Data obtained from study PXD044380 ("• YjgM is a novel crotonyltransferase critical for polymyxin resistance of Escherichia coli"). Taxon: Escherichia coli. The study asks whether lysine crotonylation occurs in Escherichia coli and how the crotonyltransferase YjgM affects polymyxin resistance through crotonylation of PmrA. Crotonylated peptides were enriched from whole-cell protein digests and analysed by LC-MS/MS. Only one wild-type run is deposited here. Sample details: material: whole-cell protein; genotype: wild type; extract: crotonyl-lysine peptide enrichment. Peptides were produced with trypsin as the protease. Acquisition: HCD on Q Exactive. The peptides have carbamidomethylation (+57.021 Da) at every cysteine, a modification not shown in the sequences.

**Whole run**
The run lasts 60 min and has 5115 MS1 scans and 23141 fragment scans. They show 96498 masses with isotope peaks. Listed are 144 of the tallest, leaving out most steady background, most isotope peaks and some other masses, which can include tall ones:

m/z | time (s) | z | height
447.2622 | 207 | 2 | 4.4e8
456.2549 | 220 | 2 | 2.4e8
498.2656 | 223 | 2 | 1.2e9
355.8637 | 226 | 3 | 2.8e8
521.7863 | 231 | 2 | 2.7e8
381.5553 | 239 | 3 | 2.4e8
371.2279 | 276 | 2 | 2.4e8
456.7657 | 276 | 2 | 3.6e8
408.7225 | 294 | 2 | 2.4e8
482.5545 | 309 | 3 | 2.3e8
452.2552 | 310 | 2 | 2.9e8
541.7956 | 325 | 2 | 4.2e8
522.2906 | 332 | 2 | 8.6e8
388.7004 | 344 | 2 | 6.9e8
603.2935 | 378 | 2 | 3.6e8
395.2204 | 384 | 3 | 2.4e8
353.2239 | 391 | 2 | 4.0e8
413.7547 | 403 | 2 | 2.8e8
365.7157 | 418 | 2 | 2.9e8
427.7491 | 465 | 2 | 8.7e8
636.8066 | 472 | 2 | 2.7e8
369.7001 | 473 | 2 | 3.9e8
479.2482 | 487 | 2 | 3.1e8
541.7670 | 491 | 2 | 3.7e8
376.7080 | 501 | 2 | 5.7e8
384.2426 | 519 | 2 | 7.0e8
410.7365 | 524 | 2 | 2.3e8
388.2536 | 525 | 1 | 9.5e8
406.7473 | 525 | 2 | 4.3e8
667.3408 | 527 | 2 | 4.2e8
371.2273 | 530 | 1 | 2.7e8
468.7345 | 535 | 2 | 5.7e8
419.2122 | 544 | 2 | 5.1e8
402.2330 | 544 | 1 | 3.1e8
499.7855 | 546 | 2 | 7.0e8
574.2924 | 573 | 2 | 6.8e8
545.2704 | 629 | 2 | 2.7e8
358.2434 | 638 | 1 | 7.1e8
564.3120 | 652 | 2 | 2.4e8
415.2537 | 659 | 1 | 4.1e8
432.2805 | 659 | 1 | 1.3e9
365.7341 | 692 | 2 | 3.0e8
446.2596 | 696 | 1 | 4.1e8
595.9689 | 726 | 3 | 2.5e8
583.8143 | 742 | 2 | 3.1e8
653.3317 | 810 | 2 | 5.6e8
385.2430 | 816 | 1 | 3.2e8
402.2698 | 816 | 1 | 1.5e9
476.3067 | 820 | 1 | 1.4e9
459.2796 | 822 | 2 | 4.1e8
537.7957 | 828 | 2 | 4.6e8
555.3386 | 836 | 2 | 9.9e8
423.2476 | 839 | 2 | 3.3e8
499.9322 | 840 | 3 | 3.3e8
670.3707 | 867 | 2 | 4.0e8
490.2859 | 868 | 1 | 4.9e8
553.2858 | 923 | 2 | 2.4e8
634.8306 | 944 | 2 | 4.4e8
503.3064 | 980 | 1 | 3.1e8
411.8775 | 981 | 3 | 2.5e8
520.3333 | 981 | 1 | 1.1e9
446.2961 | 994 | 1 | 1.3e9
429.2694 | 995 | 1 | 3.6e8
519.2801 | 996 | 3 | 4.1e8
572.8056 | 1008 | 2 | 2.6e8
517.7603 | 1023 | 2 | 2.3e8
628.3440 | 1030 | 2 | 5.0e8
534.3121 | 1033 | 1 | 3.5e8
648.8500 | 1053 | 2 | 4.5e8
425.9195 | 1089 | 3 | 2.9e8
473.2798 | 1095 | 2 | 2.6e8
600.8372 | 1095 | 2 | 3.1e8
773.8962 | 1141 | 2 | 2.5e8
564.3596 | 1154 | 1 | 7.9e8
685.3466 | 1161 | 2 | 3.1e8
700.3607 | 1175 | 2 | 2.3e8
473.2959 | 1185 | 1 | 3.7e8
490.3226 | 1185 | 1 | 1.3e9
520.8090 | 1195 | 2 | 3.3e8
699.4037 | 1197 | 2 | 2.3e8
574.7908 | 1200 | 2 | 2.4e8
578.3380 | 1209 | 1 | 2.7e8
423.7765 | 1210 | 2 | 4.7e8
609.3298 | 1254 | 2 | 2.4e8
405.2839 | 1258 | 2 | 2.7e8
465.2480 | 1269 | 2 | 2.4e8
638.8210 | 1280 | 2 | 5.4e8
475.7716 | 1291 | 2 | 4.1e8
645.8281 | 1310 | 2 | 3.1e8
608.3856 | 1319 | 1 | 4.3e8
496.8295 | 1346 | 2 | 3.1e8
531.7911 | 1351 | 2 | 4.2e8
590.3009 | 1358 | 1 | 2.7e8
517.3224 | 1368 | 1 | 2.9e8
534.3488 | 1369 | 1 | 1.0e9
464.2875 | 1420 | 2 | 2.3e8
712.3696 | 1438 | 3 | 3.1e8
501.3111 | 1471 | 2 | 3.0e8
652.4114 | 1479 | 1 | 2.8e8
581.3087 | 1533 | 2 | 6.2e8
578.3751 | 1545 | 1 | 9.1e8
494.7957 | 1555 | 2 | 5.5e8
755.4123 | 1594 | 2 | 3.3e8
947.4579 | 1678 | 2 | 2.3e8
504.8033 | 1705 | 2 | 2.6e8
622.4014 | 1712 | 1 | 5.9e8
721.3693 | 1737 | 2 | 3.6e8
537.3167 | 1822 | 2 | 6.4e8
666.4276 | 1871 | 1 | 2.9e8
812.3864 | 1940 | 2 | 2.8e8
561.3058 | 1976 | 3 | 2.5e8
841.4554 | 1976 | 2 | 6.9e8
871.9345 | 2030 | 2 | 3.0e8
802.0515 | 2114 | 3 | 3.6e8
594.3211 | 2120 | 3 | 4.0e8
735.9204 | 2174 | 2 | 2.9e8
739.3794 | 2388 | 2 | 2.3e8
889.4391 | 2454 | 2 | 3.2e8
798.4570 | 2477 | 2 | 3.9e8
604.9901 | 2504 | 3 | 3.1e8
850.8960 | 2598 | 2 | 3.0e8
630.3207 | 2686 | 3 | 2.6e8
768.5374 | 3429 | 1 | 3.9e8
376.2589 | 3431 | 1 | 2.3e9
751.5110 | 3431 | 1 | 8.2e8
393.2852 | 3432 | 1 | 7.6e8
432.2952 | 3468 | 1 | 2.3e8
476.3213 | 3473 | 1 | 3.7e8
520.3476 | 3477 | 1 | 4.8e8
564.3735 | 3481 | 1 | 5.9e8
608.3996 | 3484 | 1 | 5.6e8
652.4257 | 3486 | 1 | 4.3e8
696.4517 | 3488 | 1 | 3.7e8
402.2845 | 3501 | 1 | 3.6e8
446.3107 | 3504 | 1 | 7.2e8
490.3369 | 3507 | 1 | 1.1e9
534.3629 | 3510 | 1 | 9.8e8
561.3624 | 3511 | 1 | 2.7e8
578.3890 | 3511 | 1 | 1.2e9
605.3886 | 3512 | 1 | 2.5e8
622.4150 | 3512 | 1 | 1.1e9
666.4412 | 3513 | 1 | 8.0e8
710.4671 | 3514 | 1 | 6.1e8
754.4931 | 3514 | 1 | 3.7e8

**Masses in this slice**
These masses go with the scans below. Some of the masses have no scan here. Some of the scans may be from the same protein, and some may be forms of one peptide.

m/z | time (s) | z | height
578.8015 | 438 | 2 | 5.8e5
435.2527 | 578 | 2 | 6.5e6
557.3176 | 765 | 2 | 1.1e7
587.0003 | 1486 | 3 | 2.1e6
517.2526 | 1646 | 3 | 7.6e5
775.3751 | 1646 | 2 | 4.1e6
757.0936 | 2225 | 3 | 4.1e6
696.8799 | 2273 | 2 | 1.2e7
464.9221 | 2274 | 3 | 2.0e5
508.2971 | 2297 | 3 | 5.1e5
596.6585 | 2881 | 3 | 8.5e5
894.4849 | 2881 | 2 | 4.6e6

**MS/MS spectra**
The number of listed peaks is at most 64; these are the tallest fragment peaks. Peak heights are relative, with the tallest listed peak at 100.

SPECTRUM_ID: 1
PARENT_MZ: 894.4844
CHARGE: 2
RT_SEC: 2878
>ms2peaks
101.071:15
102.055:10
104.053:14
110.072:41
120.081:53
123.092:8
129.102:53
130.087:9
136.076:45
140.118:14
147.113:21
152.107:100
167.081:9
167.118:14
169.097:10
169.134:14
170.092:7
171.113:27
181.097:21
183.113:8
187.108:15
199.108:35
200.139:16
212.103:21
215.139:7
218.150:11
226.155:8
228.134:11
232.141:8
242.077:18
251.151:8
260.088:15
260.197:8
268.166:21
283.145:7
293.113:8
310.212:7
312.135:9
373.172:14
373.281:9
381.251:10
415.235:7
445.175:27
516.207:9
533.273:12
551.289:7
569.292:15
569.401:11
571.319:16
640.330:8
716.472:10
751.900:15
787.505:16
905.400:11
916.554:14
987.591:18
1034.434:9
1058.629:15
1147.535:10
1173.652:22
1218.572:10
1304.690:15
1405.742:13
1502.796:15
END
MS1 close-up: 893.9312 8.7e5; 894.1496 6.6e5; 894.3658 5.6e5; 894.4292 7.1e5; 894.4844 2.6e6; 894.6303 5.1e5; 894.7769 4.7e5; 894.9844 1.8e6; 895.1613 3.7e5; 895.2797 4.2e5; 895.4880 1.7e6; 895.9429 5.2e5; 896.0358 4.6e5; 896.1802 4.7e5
Assignments: 147.113 y1 +K, 260.197 y2 +I, 373.281 y3 +L, 569.401 y4 +K[+68.0262], 716.472 y5 +F, 787.505 y6 +A, 916.554 y7 +E, 987.591 y8 +A, 1058.629 y9 +A, 1173.652 y10 +D, 1304.690 y11 +M, 1405.742 y12 +T, 1502.796 y13 +P, 751.900 y13++, 187.108 b2 +VS, 129.102 y1-H2O, 130.087 y1-NH3, 169.097 b2-H2O, 268.166 b3-H2O, 415.235 internal-AFK[+68.0262], 445.175 internal-PTMD, 102.055 imm E, 104.053 imm M, 120.081 imm F
Assignment: VSVPTMDAAEAFK[+68.0262]LIK
Probability: 99%
Other candidates: none in contention

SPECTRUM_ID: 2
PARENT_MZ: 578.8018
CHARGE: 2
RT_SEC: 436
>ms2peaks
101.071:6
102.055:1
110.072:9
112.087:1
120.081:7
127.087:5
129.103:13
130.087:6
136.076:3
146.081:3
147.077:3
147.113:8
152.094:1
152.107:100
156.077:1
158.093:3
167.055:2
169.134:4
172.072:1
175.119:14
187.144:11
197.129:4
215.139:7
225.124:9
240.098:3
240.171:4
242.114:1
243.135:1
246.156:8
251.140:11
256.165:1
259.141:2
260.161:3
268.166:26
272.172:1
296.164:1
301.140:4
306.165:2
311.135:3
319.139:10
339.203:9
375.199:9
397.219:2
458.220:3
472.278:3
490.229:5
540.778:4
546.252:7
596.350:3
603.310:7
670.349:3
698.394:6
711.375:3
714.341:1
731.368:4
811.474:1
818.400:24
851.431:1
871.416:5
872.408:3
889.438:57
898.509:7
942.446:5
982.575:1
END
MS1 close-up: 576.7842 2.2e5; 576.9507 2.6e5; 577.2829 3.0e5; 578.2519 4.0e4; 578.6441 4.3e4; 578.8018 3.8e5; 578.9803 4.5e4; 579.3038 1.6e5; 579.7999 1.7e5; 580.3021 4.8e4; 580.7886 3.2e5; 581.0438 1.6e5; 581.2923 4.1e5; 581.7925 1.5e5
Assignments: 175.119 y1 +R, 246.156 y2 +A, 375.199 y3 +E, 490.229 y4 +D, 603.310 y5 +L, 731.368 y6 +Q, 818.400 y7 +S, 889.438 y8 +A, 268.166 b2 +AK[+68.0262], 339.203 b3 +A, 158.093 y1-NH3, 714.341 y6-NH3, 872.408 y8-NH3, 251.140 b2-NH3, 240.171 a2, 101.071 imm Q, 102.055 imm E, 112.087 imm R-NH3
Assignment: AK[+68.0262]ASQLDEAR
Probability: 99%
Other candidates: none in contention

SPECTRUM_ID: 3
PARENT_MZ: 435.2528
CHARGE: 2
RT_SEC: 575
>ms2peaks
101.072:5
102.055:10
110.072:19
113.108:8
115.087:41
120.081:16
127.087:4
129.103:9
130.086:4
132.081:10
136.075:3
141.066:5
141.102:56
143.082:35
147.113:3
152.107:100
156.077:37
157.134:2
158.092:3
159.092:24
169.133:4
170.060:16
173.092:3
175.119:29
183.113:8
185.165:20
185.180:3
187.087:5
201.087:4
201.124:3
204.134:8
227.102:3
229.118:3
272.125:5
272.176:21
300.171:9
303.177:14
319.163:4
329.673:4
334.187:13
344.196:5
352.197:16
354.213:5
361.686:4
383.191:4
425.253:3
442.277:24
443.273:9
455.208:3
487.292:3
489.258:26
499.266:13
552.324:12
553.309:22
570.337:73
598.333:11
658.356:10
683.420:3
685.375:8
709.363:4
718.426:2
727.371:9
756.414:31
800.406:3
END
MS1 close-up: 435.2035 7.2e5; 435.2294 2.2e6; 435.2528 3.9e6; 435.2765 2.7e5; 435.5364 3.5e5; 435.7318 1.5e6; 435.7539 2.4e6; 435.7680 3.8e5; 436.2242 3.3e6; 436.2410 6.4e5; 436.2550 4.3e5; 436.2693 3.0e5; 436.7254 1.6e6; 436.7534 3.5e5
Assignments: 175.119 y1 +R, 272.176 y2 +P, 570.337 y5 +GQI, 756.414 y6 +W, 300.171 b2 +LW, 598.333 b5 +GQI, 158.092 y1-NH3, 553.309 y5-NH3, 101.072 imm Q, 159.092 imm W
Assignment: LWGQIPR
Probability: 70%
Other candidates: LWQGIPR, 20%

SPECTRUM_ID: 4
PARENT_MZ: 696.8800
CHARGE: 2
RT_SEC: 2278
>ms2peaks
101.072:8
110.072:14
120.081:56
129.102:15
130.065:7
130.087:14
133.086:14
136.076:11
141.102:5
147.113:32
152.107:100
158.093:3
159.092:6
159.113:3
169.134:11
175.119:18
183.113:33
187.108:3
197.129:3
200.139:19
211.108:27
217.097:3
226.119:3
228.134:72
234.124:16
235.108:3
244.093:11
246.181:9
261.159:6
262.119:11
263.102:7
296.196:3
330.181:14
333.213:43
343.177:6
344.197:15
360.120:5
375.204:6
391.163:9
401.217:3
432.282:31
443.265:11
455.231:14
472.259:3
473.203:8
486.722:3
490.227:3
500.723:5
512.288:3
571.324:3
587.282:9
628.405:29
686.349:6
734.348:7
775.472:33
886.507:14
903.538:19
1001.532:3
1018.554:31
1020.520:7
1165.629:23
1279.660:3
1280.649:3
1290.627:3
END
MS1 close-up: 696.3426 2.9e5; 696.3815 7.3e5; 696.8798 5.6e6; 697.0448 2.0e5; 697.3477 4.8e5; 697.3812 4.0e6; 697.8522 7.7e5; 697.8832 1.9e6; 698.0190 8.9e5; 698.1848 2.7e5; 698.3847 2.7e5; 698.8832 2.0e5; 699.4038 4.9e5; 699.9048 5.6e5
Assignments: 147.113 y1 +K, 246.181 y2 +V, 333.213 y3 +S, 432.282 y4 +V, 628.405 y5 +K[+68.0262], 775.472 y6 +F, 903.538 y7 +Q, 1018.554 y8 +D, 1165.629 y9 +F, 1279.660 y10 +N, 228.134 b2 +LN, 375.204 b3 +F, 490.227 b4 +D, 129.102 y1-H2O, 130.087 y1-NH3, 886.507 y7-NH3, 443.265 y7-H2O++, 1001.532 y8-NH3, 211.108 b2-NH3, 473.203 b4-NH3, 200.139 a2, 159.113 internal-VS-CO, 187.108 internal-VS, 234.124 internal-NF-CO, 235.108 internal-FD-CO, 244.093 internal-DQ, 262.119 internal-NF, 263.102 internal-FD, 296.196 internal-K[+68.0262]V, 344.197 internal-FK[+68.0262], 391.163 internal-FDQ, 472.259 internal-QFK[+68.0262], 571.324 internal-QFK[+68.0262]V, 587.282 internal-DQFK[+68.0262], 101.072 imm Q, 120.081 imm F
Assignment: LNFDQFK[+68.0262]VSVK
Probability: 99%
Other candidates: none in contention

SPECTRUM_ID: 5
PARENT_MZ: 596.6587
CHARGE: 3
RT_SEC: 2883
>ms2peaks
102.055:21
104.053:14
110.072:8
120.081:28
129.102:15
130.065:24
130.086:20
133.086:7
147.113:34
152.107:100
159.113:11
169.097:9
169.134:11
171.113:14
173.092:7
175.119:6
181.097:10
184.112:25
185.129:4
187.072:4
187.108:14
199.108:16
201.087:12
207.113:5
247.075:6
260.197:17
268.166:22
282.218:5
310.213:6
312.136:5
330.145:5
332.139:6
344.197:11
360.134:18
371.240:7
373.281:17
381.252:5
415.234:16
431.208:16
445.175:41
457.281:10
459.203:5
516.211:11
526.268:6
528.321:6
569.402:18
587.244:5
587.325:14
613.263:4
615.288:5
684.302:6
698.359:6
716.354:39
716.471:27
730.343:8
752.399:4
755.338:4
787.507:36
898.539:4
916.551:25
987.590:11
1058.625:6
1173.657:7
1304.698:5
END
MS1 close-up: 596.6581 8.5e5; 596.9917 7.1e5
Same neutral mass as scan 1, at another charge and at about the same time. The peaks in common include scan 1's y4, y5, y6, y7, y8, y9, y10 and y11.
Assignments: 147.113 y1 +K, 260.197 y2 +I, 373.281 y3 +L, 569.402 y4 +K[+68.0262], 716.471 y5 +F, 787.507 y6 +A, 916.551 y7 +E, 987.590 y8 +A, 1058.625 y9 +A, 1173.657 y10 +D, 587.325 y10++, 1304.698 y11 +M, 187.108 b2 +VS, 730.343 b7, 129.102 y1-H2O, 130.086 y1-NH3, 898.539 y7-H2O, 169.097 b2-H2O, 268.166 b3-H2O, 159.113 a2, 312.136 internal-PTM-H2O, 330.145 internal-PTM, 415.234 internal-AFK[+68.0262], 445.175 internal-PTMD, 457.281 internal-FK[+68.0262]L, 516.211 internal-PTMDA, 528.321 internal-AFK[+68.0262]L, 102.055 imm E, 104.053 imm M, 120.081 imm F
Assignment: VSVPTMDAAEAFK[+68.0262]LIK
Probability: 99%
Other candidates: none in contention

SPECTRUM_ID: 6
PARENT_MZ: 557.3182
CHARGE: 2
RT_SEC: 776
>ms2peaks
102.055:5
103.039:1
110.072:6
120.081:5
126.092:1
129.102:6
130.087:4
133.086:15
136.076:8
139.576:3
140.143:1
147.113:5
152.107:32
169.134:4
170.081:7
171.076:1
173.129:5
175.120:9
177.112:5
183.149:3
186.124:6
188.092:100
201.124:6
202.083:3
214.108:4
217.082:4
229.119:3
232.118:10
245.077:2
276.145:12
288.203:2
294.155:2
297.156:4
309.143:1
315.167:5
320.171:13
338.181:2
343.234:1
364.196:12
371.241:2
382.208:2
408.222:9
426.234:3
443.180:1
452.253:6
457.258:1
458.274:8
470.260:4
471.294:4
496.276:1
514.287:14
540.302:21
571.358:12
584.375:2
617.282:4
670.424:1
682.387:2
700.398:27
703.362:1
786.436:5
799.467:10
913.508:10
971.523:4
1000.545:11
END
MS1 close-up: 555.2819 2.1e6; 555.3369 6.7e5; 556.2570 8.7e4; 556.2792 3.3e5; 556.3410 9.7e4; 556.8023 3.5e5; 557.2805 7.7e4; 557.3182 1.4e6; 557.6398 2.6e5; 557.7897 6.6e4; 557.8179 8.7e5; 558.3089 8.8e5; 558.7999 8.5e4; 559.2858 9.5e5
Assignments: 175.120 y1 +R, 371.241 y2 +K[+68.0262], 458.274 y3 +S, 571.358 y4 +L, 700.398 y5 +E, 799.467 y6 +V, 913.508 y7 +N, 457.258 y7++, 1000.545 y8 +S, 201.124 b2 +IS, 315.167 b3 +N, 470.260 b8++, 682.387 y5-H2O, 297.156 b3-H2O, 173.129 a2, 102.055 imm E
Assignment: ISNVELSK[+68.0262]R
Probability: 99%
Other candidates: none in contention

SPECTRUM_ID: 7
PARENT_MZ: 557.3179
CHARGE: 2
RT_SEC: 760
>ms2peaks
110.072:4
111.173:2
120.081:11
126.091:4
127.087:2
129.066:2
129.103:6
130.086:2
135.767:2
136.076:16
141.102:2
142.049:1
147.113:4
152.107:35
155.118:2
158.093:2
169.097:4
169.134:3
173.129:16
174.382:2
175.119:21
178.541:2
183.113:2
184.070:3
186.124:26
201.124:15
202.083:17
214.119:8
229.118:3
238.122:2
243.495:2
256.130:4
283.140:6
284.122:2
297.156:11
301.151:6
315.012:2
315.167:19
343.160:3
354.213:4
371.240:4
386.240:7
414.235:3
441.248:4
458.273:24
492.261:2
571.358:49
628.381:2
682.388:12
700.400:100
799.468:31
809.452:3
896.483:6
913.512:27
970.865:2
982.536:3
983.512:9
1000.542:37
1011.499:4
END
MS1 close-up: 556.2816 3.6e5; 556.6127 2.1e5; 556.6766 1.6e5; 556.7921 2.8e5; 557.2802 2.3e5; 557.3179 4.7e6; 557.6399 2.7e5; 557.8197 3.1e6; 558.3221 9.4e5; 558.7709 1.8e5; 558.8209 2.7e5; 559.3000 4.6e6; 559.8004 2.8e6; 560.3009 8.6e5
The same precursor as scan 6 and at about the same time. Shared peaks include scan 6's y1, y2, y3, y4, y5, y6, y7 and y8.
Assignments: 175.119 y1 +R, 371.240 y2 +K[+68.0262], 458.273 y3 +S, 571.358 y4 +L, 700.400 y5 +E, 799.468 y6 +V, 913.512 y7 +N, 1000.542 y8 +S, 201.124 b2 +IS, 315.167 b3 +N, 414.235 b4 +V, 158.093 y1-NH3, 354.213 y2-NH3, 441.248 y3-NH3, 682.388 y5-H2O, 896.483 y7-NH3, 982.536 y8-H2O, 983.512 y8-NH3, 492.261 y8-NH3++, 183.113 b2-H2O, 297.156 b3-H2O, 173.129 a2, 386.240 a4, 184.070 internal-SN-H2O, 186.124 internal-NV-CO, 202.083 internal-SN, 214.119 internal-NV, 229.118 internal-VE, 283.140 internal-SNV-H2O, 301.151 internal-SNV, 343.160 internal-NVE
Assignment: ISNVELSK[+68.0262]R
Probability: 99%
Other candidates: none in contention

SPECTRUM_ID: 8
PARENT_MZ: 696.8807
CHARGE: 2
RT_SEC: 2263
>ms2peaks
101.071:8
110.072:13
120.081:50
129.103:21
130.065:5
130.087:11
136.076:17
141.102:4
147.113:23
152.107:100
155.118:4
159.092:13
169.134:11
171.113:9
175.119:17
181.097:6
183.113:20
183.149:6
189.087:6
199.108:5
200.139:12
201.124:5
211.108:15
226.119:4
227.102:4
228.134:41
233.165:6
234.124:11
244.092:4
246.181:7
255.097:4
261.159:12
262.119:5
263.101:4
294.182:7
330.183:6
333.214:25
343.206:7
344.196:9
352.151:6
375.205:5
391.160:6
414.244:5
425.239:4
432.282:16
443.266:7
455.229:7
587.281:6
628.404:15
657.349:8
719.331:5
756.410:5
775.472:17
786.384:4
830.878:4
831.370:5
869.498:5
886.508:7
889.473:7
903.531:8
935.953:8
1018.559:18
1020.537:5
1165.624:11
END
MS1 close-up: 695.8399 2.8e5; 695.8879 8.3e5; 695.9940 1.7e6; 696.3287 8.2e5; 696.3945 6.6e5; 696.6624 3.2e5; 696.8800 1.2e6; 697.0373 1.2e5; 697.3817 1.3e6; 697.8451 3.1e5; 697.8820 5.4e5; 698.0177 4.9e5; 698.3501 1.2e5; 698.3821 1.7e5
The same precursor as scan 4 and at about the same time. Recurring here: that scan's y2, y3, y4, y5, y6, y7, y8 and y9.
Assignments: 147.113 y1 +K, 246.181 y2 +V, 333.214 y3 +S, 432.282 y4 +V, 628.404 y5 +K[+68.0262], 775.472 y6 +F, 903.531 y7 +Q, 1018.559 y8 +D, 1165.624 y9 +F, 228.134 b2 +LN, 375.205 b3 +F, 129.103 y1-H2O, 130.087 y1-NH3, 886.508 y7-NH3, 443.266 y7-H2O++, 211.108 b2-NH3, 200.139 a2, 391.160 internal-FDQ, 587.281 internal-DQFK[+68.0262], 101.071 imm Q, 120.081 imm F
Assignment: LNFDQFK[+68.0262]VSVK
Probability: 99%
Other candidates: none in contention

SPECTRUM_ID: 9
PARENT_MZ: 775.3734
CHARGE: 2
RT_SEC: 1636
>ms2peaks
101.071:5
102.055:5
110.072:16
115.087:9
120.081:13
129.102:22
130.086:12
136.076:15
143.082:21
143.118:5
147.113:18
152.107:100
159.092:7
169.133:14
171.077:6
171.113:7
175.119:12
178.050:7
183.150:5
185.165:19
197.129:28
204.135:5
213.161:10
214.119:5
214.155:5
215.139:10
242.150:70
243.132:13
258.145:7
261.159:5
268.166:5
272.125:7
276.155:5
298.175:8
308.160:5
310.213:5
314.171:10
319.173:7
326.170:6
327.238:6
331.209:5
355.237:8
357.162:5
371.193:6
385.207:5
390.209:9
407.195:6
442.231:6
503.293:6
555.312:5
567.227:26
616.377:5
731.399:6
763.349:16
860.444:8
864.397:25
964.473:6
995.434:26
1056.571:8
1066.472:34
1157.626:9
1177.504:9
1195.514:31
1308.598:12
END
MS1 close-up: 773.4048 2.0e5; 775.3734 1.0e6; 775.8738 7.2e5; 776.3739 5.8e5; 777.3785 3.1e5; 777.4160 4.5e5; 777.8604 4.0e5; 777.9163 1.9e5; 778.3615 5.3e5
Assignments: 147.113 y1 +K, 276.155 y2 +E, 407.195 y3 +M, 567.227 y4 +C, 763.349 y5 +K[+68.0262], 864.397 y6 +T, 995.434 y7 +M, 1066.472 y8 +A, 1195.514 y9 +E, 1308.598 y10 +I, 143.082 b2 +AA, 242.150 b3 +V, 355.237 b4 +I, 555.312 b6 +EA, 129.102 y1-H2O, 130.086 y1-NH3, 258.145 y2-H2O, 1177.504 y9-H2O, 115.087 a2, 214.155 a3, 327.238 a4, 143.118 internal-AV-CO, 171.113 internal-AV, 185.165 internal-VI-CO, 213.161 internal-VI, 215.139 internal-IE-CO, 243.132 internal-IE, 298.175 internal-TK[+68.0262], 314.171 internal-IEA, 357.162 internal-K[+68.0262]C, 102.055 imm E
Assignment: AAVIEAMTK[+68.0262]CMEK
Probability: 99%
Other candidates: none in contention

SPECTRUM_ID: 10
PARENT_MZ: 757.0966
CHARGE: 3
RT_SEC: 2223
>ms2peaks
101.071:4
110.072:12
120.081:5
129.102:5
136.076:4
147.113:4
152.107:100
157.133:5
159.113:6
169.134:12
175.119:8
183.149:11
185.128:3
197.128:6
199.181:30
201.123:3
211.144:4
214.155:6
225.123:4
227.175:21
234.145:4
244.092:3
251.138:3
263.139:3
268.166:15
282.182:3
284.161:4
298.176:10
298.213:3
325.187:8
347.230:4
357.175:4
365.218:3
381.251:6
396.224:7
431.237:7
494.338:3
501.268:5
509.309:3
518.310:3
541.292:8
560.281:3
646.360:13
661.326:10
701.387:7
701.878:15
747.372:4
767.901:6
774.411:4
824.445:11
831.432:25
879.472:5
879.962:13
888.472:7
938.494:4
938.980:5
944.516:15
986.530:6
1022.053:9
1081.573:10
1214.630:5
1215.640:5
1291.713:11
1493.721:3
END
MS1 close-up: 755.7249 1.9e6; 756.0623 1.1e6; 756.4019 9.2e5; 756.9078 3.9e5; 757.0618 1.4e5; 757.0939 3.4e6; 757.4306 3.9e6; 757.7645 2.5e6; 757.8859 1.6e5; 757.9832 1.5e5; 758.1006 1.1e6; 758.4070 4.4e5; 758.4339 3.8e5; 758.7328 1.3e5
Assignments: 175.119 y1 +R, 431.237 y5, 560.281 y6 +E, 661.326 y7 +T, 774.411 y8 +I, 831.432 y9 +G, 944.516 y10 +L, 1081.573 y11 +H, 541.292 y11++, 1291.713 y13 +PL, 646.360 y13++, 767.901 y15++ +DQ, 824.445 y16++ +I, 888.472 y17++ +Q, 986.530 y18++ +K[+68.0262], 1022.053 y19++ +A, 227.175 b2 +LL, 298.213 b3 +A, 494.338 b4 +K[+68.0262], 701.387 y14-H2O++, 701.878 y14-NH3++, 879.472 y17-H2O++, 879.962 y17-NH3++, 199.181 a2, 157.133 internal-LA-CO, 183.149 internal-PL-CO, 185.128 internal-LA, 211.144 internal-PL, 244.092 internal-DQ, 268.166 internal-AK[+68.0262], 325.187 internal-K[+68.0262]Q, 357.175 internal-QID, 381.251 internal-LAK[+68.0262], 396.224 internal-AK[+68.0262]Q, 509.309 internal-LAK[+68.0262]Q, 518.310 internal-PLHLG, 101.071 imm Q, 110.072 imm H
Assignment: LLAK[+68.0262]QIDQPLHLGITEAGGAR
Probability: 99%
Other candidates: none in contention

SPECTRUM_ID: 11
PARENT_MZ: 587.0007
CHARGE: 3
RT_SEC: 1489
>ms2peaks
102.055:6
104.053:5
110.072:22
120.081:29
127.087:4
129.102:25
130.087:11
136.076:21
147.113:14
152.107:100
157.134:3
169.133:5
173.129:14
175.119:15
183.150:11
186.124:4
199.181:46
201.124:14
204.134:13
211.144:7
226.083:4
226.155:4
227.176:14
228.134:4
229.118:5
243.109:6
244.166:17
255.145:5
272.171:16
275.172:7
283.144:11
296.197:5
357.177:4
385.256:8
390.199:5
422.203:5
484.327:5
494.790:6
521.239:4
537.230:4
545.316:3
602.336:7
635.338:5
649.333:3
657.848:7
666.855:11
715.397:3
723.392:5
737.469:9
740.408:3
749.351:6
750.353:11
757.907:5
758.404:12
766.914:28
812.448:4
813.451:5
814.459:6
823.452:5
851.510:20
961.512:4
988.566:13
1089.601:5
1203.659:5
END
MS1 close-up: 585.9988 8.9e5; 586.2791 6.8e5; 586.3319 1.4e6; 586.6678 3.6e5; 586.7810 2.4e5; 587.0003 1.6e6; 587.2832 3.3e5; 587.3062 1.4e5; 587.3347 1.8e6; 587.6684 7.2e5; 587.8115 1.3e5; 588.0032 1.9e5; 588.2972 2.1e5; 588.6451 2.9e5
Assignments: 175.119 y1 +R, 272.171 y2 +P, 385.256 y3 +L, 484.327 y4 +V, 737.469 y6 +GK[+68.0262], 851.510 y7 +N, 988.566 y8 +H, 494.790 y8++, 545.316 y9++ +T, 1203.659 y10 +N, 602.336 y10++, 666.855 y11++ +E, 723.392 y12++ +L, 766.914 y13++ +S, 823.452 y14++ +L, 227.176 b2 +LL, 255.145 y2-NH3, 657.848 y11-H2O++, 757.907 y13-H2O++, 758.404 y13-NH3++, 814.459 y14-H2O++, 296.197 b3-H2O, 199.181 a2, 173.129 internal-LS-CO, 183.150 internal-LP-CO, 201.124 internal-LS, 211.144 internal-LP, 357.177 internal-LEN, 102.055 imm E, 110.072 imm H
Assignment: LLSLENTHNGK[+68.0262]VLPR
Probability: 99%
Other candidates: none in contention

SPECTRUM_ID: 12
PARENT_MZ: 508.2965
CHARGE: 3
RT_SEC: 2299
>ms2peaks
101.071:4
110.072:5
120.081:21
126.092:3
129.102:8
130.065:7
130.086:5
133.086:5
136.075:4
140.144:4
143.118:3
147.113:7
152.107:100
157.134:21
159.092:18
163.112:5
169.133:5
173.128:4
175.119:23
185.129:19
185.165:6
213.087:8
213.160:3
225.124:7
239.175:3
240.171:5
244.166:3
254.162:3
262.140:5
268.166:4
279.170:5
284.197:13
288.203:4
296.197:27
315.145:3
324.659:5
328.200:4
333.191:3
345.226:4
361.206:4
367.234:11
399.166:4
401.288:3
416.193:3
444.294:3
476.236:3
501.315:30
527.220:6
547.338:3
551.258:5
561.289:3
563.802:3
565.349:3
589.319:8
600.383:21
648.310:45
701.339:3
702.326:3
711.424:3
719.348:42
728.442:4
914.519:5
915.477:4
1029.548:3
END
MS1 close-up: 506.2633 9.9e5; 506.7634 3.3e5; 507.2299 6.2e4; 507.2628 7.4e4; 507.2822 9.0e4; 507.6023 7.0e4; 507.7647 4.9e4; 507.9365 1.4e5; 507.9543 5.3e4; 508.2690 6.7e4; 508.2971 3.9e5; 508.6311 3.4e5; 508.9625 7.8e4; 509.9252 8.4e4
Assignments: -
Assignment: not identified

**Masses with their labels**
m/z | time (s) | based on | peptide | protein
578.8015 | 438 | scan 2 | AK[+68.0262]ASQLDEAR | ispG
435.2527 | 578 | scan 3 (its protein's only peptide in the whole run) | LWGQIPR (uncertain) | Cytosine-specific methyltransferase (Q8X8S5), if the peptide is right (rests on one peptide)
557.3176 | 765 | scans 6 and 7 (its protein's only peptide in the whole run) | ISNVELSK[+68.0262]R | lrp (rests on one peptide)
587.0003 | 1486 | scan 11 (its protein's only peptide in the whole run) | LLSLENTHNGK[+68.0262]VLPR | ltaE (rests on one peptide)
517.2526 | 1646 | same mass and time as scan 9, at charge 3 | AAVIEAMTK[+68.0262]CMEK | proC
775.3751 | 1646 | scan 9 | AAVIEAMTK[+68.0262]CMEK | proC
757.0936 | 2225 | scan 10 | LLAK[+68.0262]QIDQPLHLGITEAGGAR | ispG
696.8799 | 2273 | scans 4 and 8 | LNFDQFK[+68.0262]VSVK | ispG
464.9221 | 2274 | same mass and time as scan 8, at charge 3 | LNFDQFK[+68.0262]VSVK | ispG
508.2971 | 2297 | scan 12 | unlabelled | -
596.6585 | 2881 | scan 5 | VSVPTMDAAEAFK[+68.0262]LIK | ispG
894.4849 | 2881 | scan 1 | VSVPTMDAAEAFK[+68.0262]LIK | ispG

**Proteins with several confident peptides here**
- Scans 1, 2, 4, 5, 8 and 10: 4 peptides of 4-hydroxy-3-methylbut-2-en-1-yl diphosphate synthase (flavodoxin) (ispG, P62622). These scans cover residues 61-76, 171-181, 194-214 and 354-363 of its 372 residues.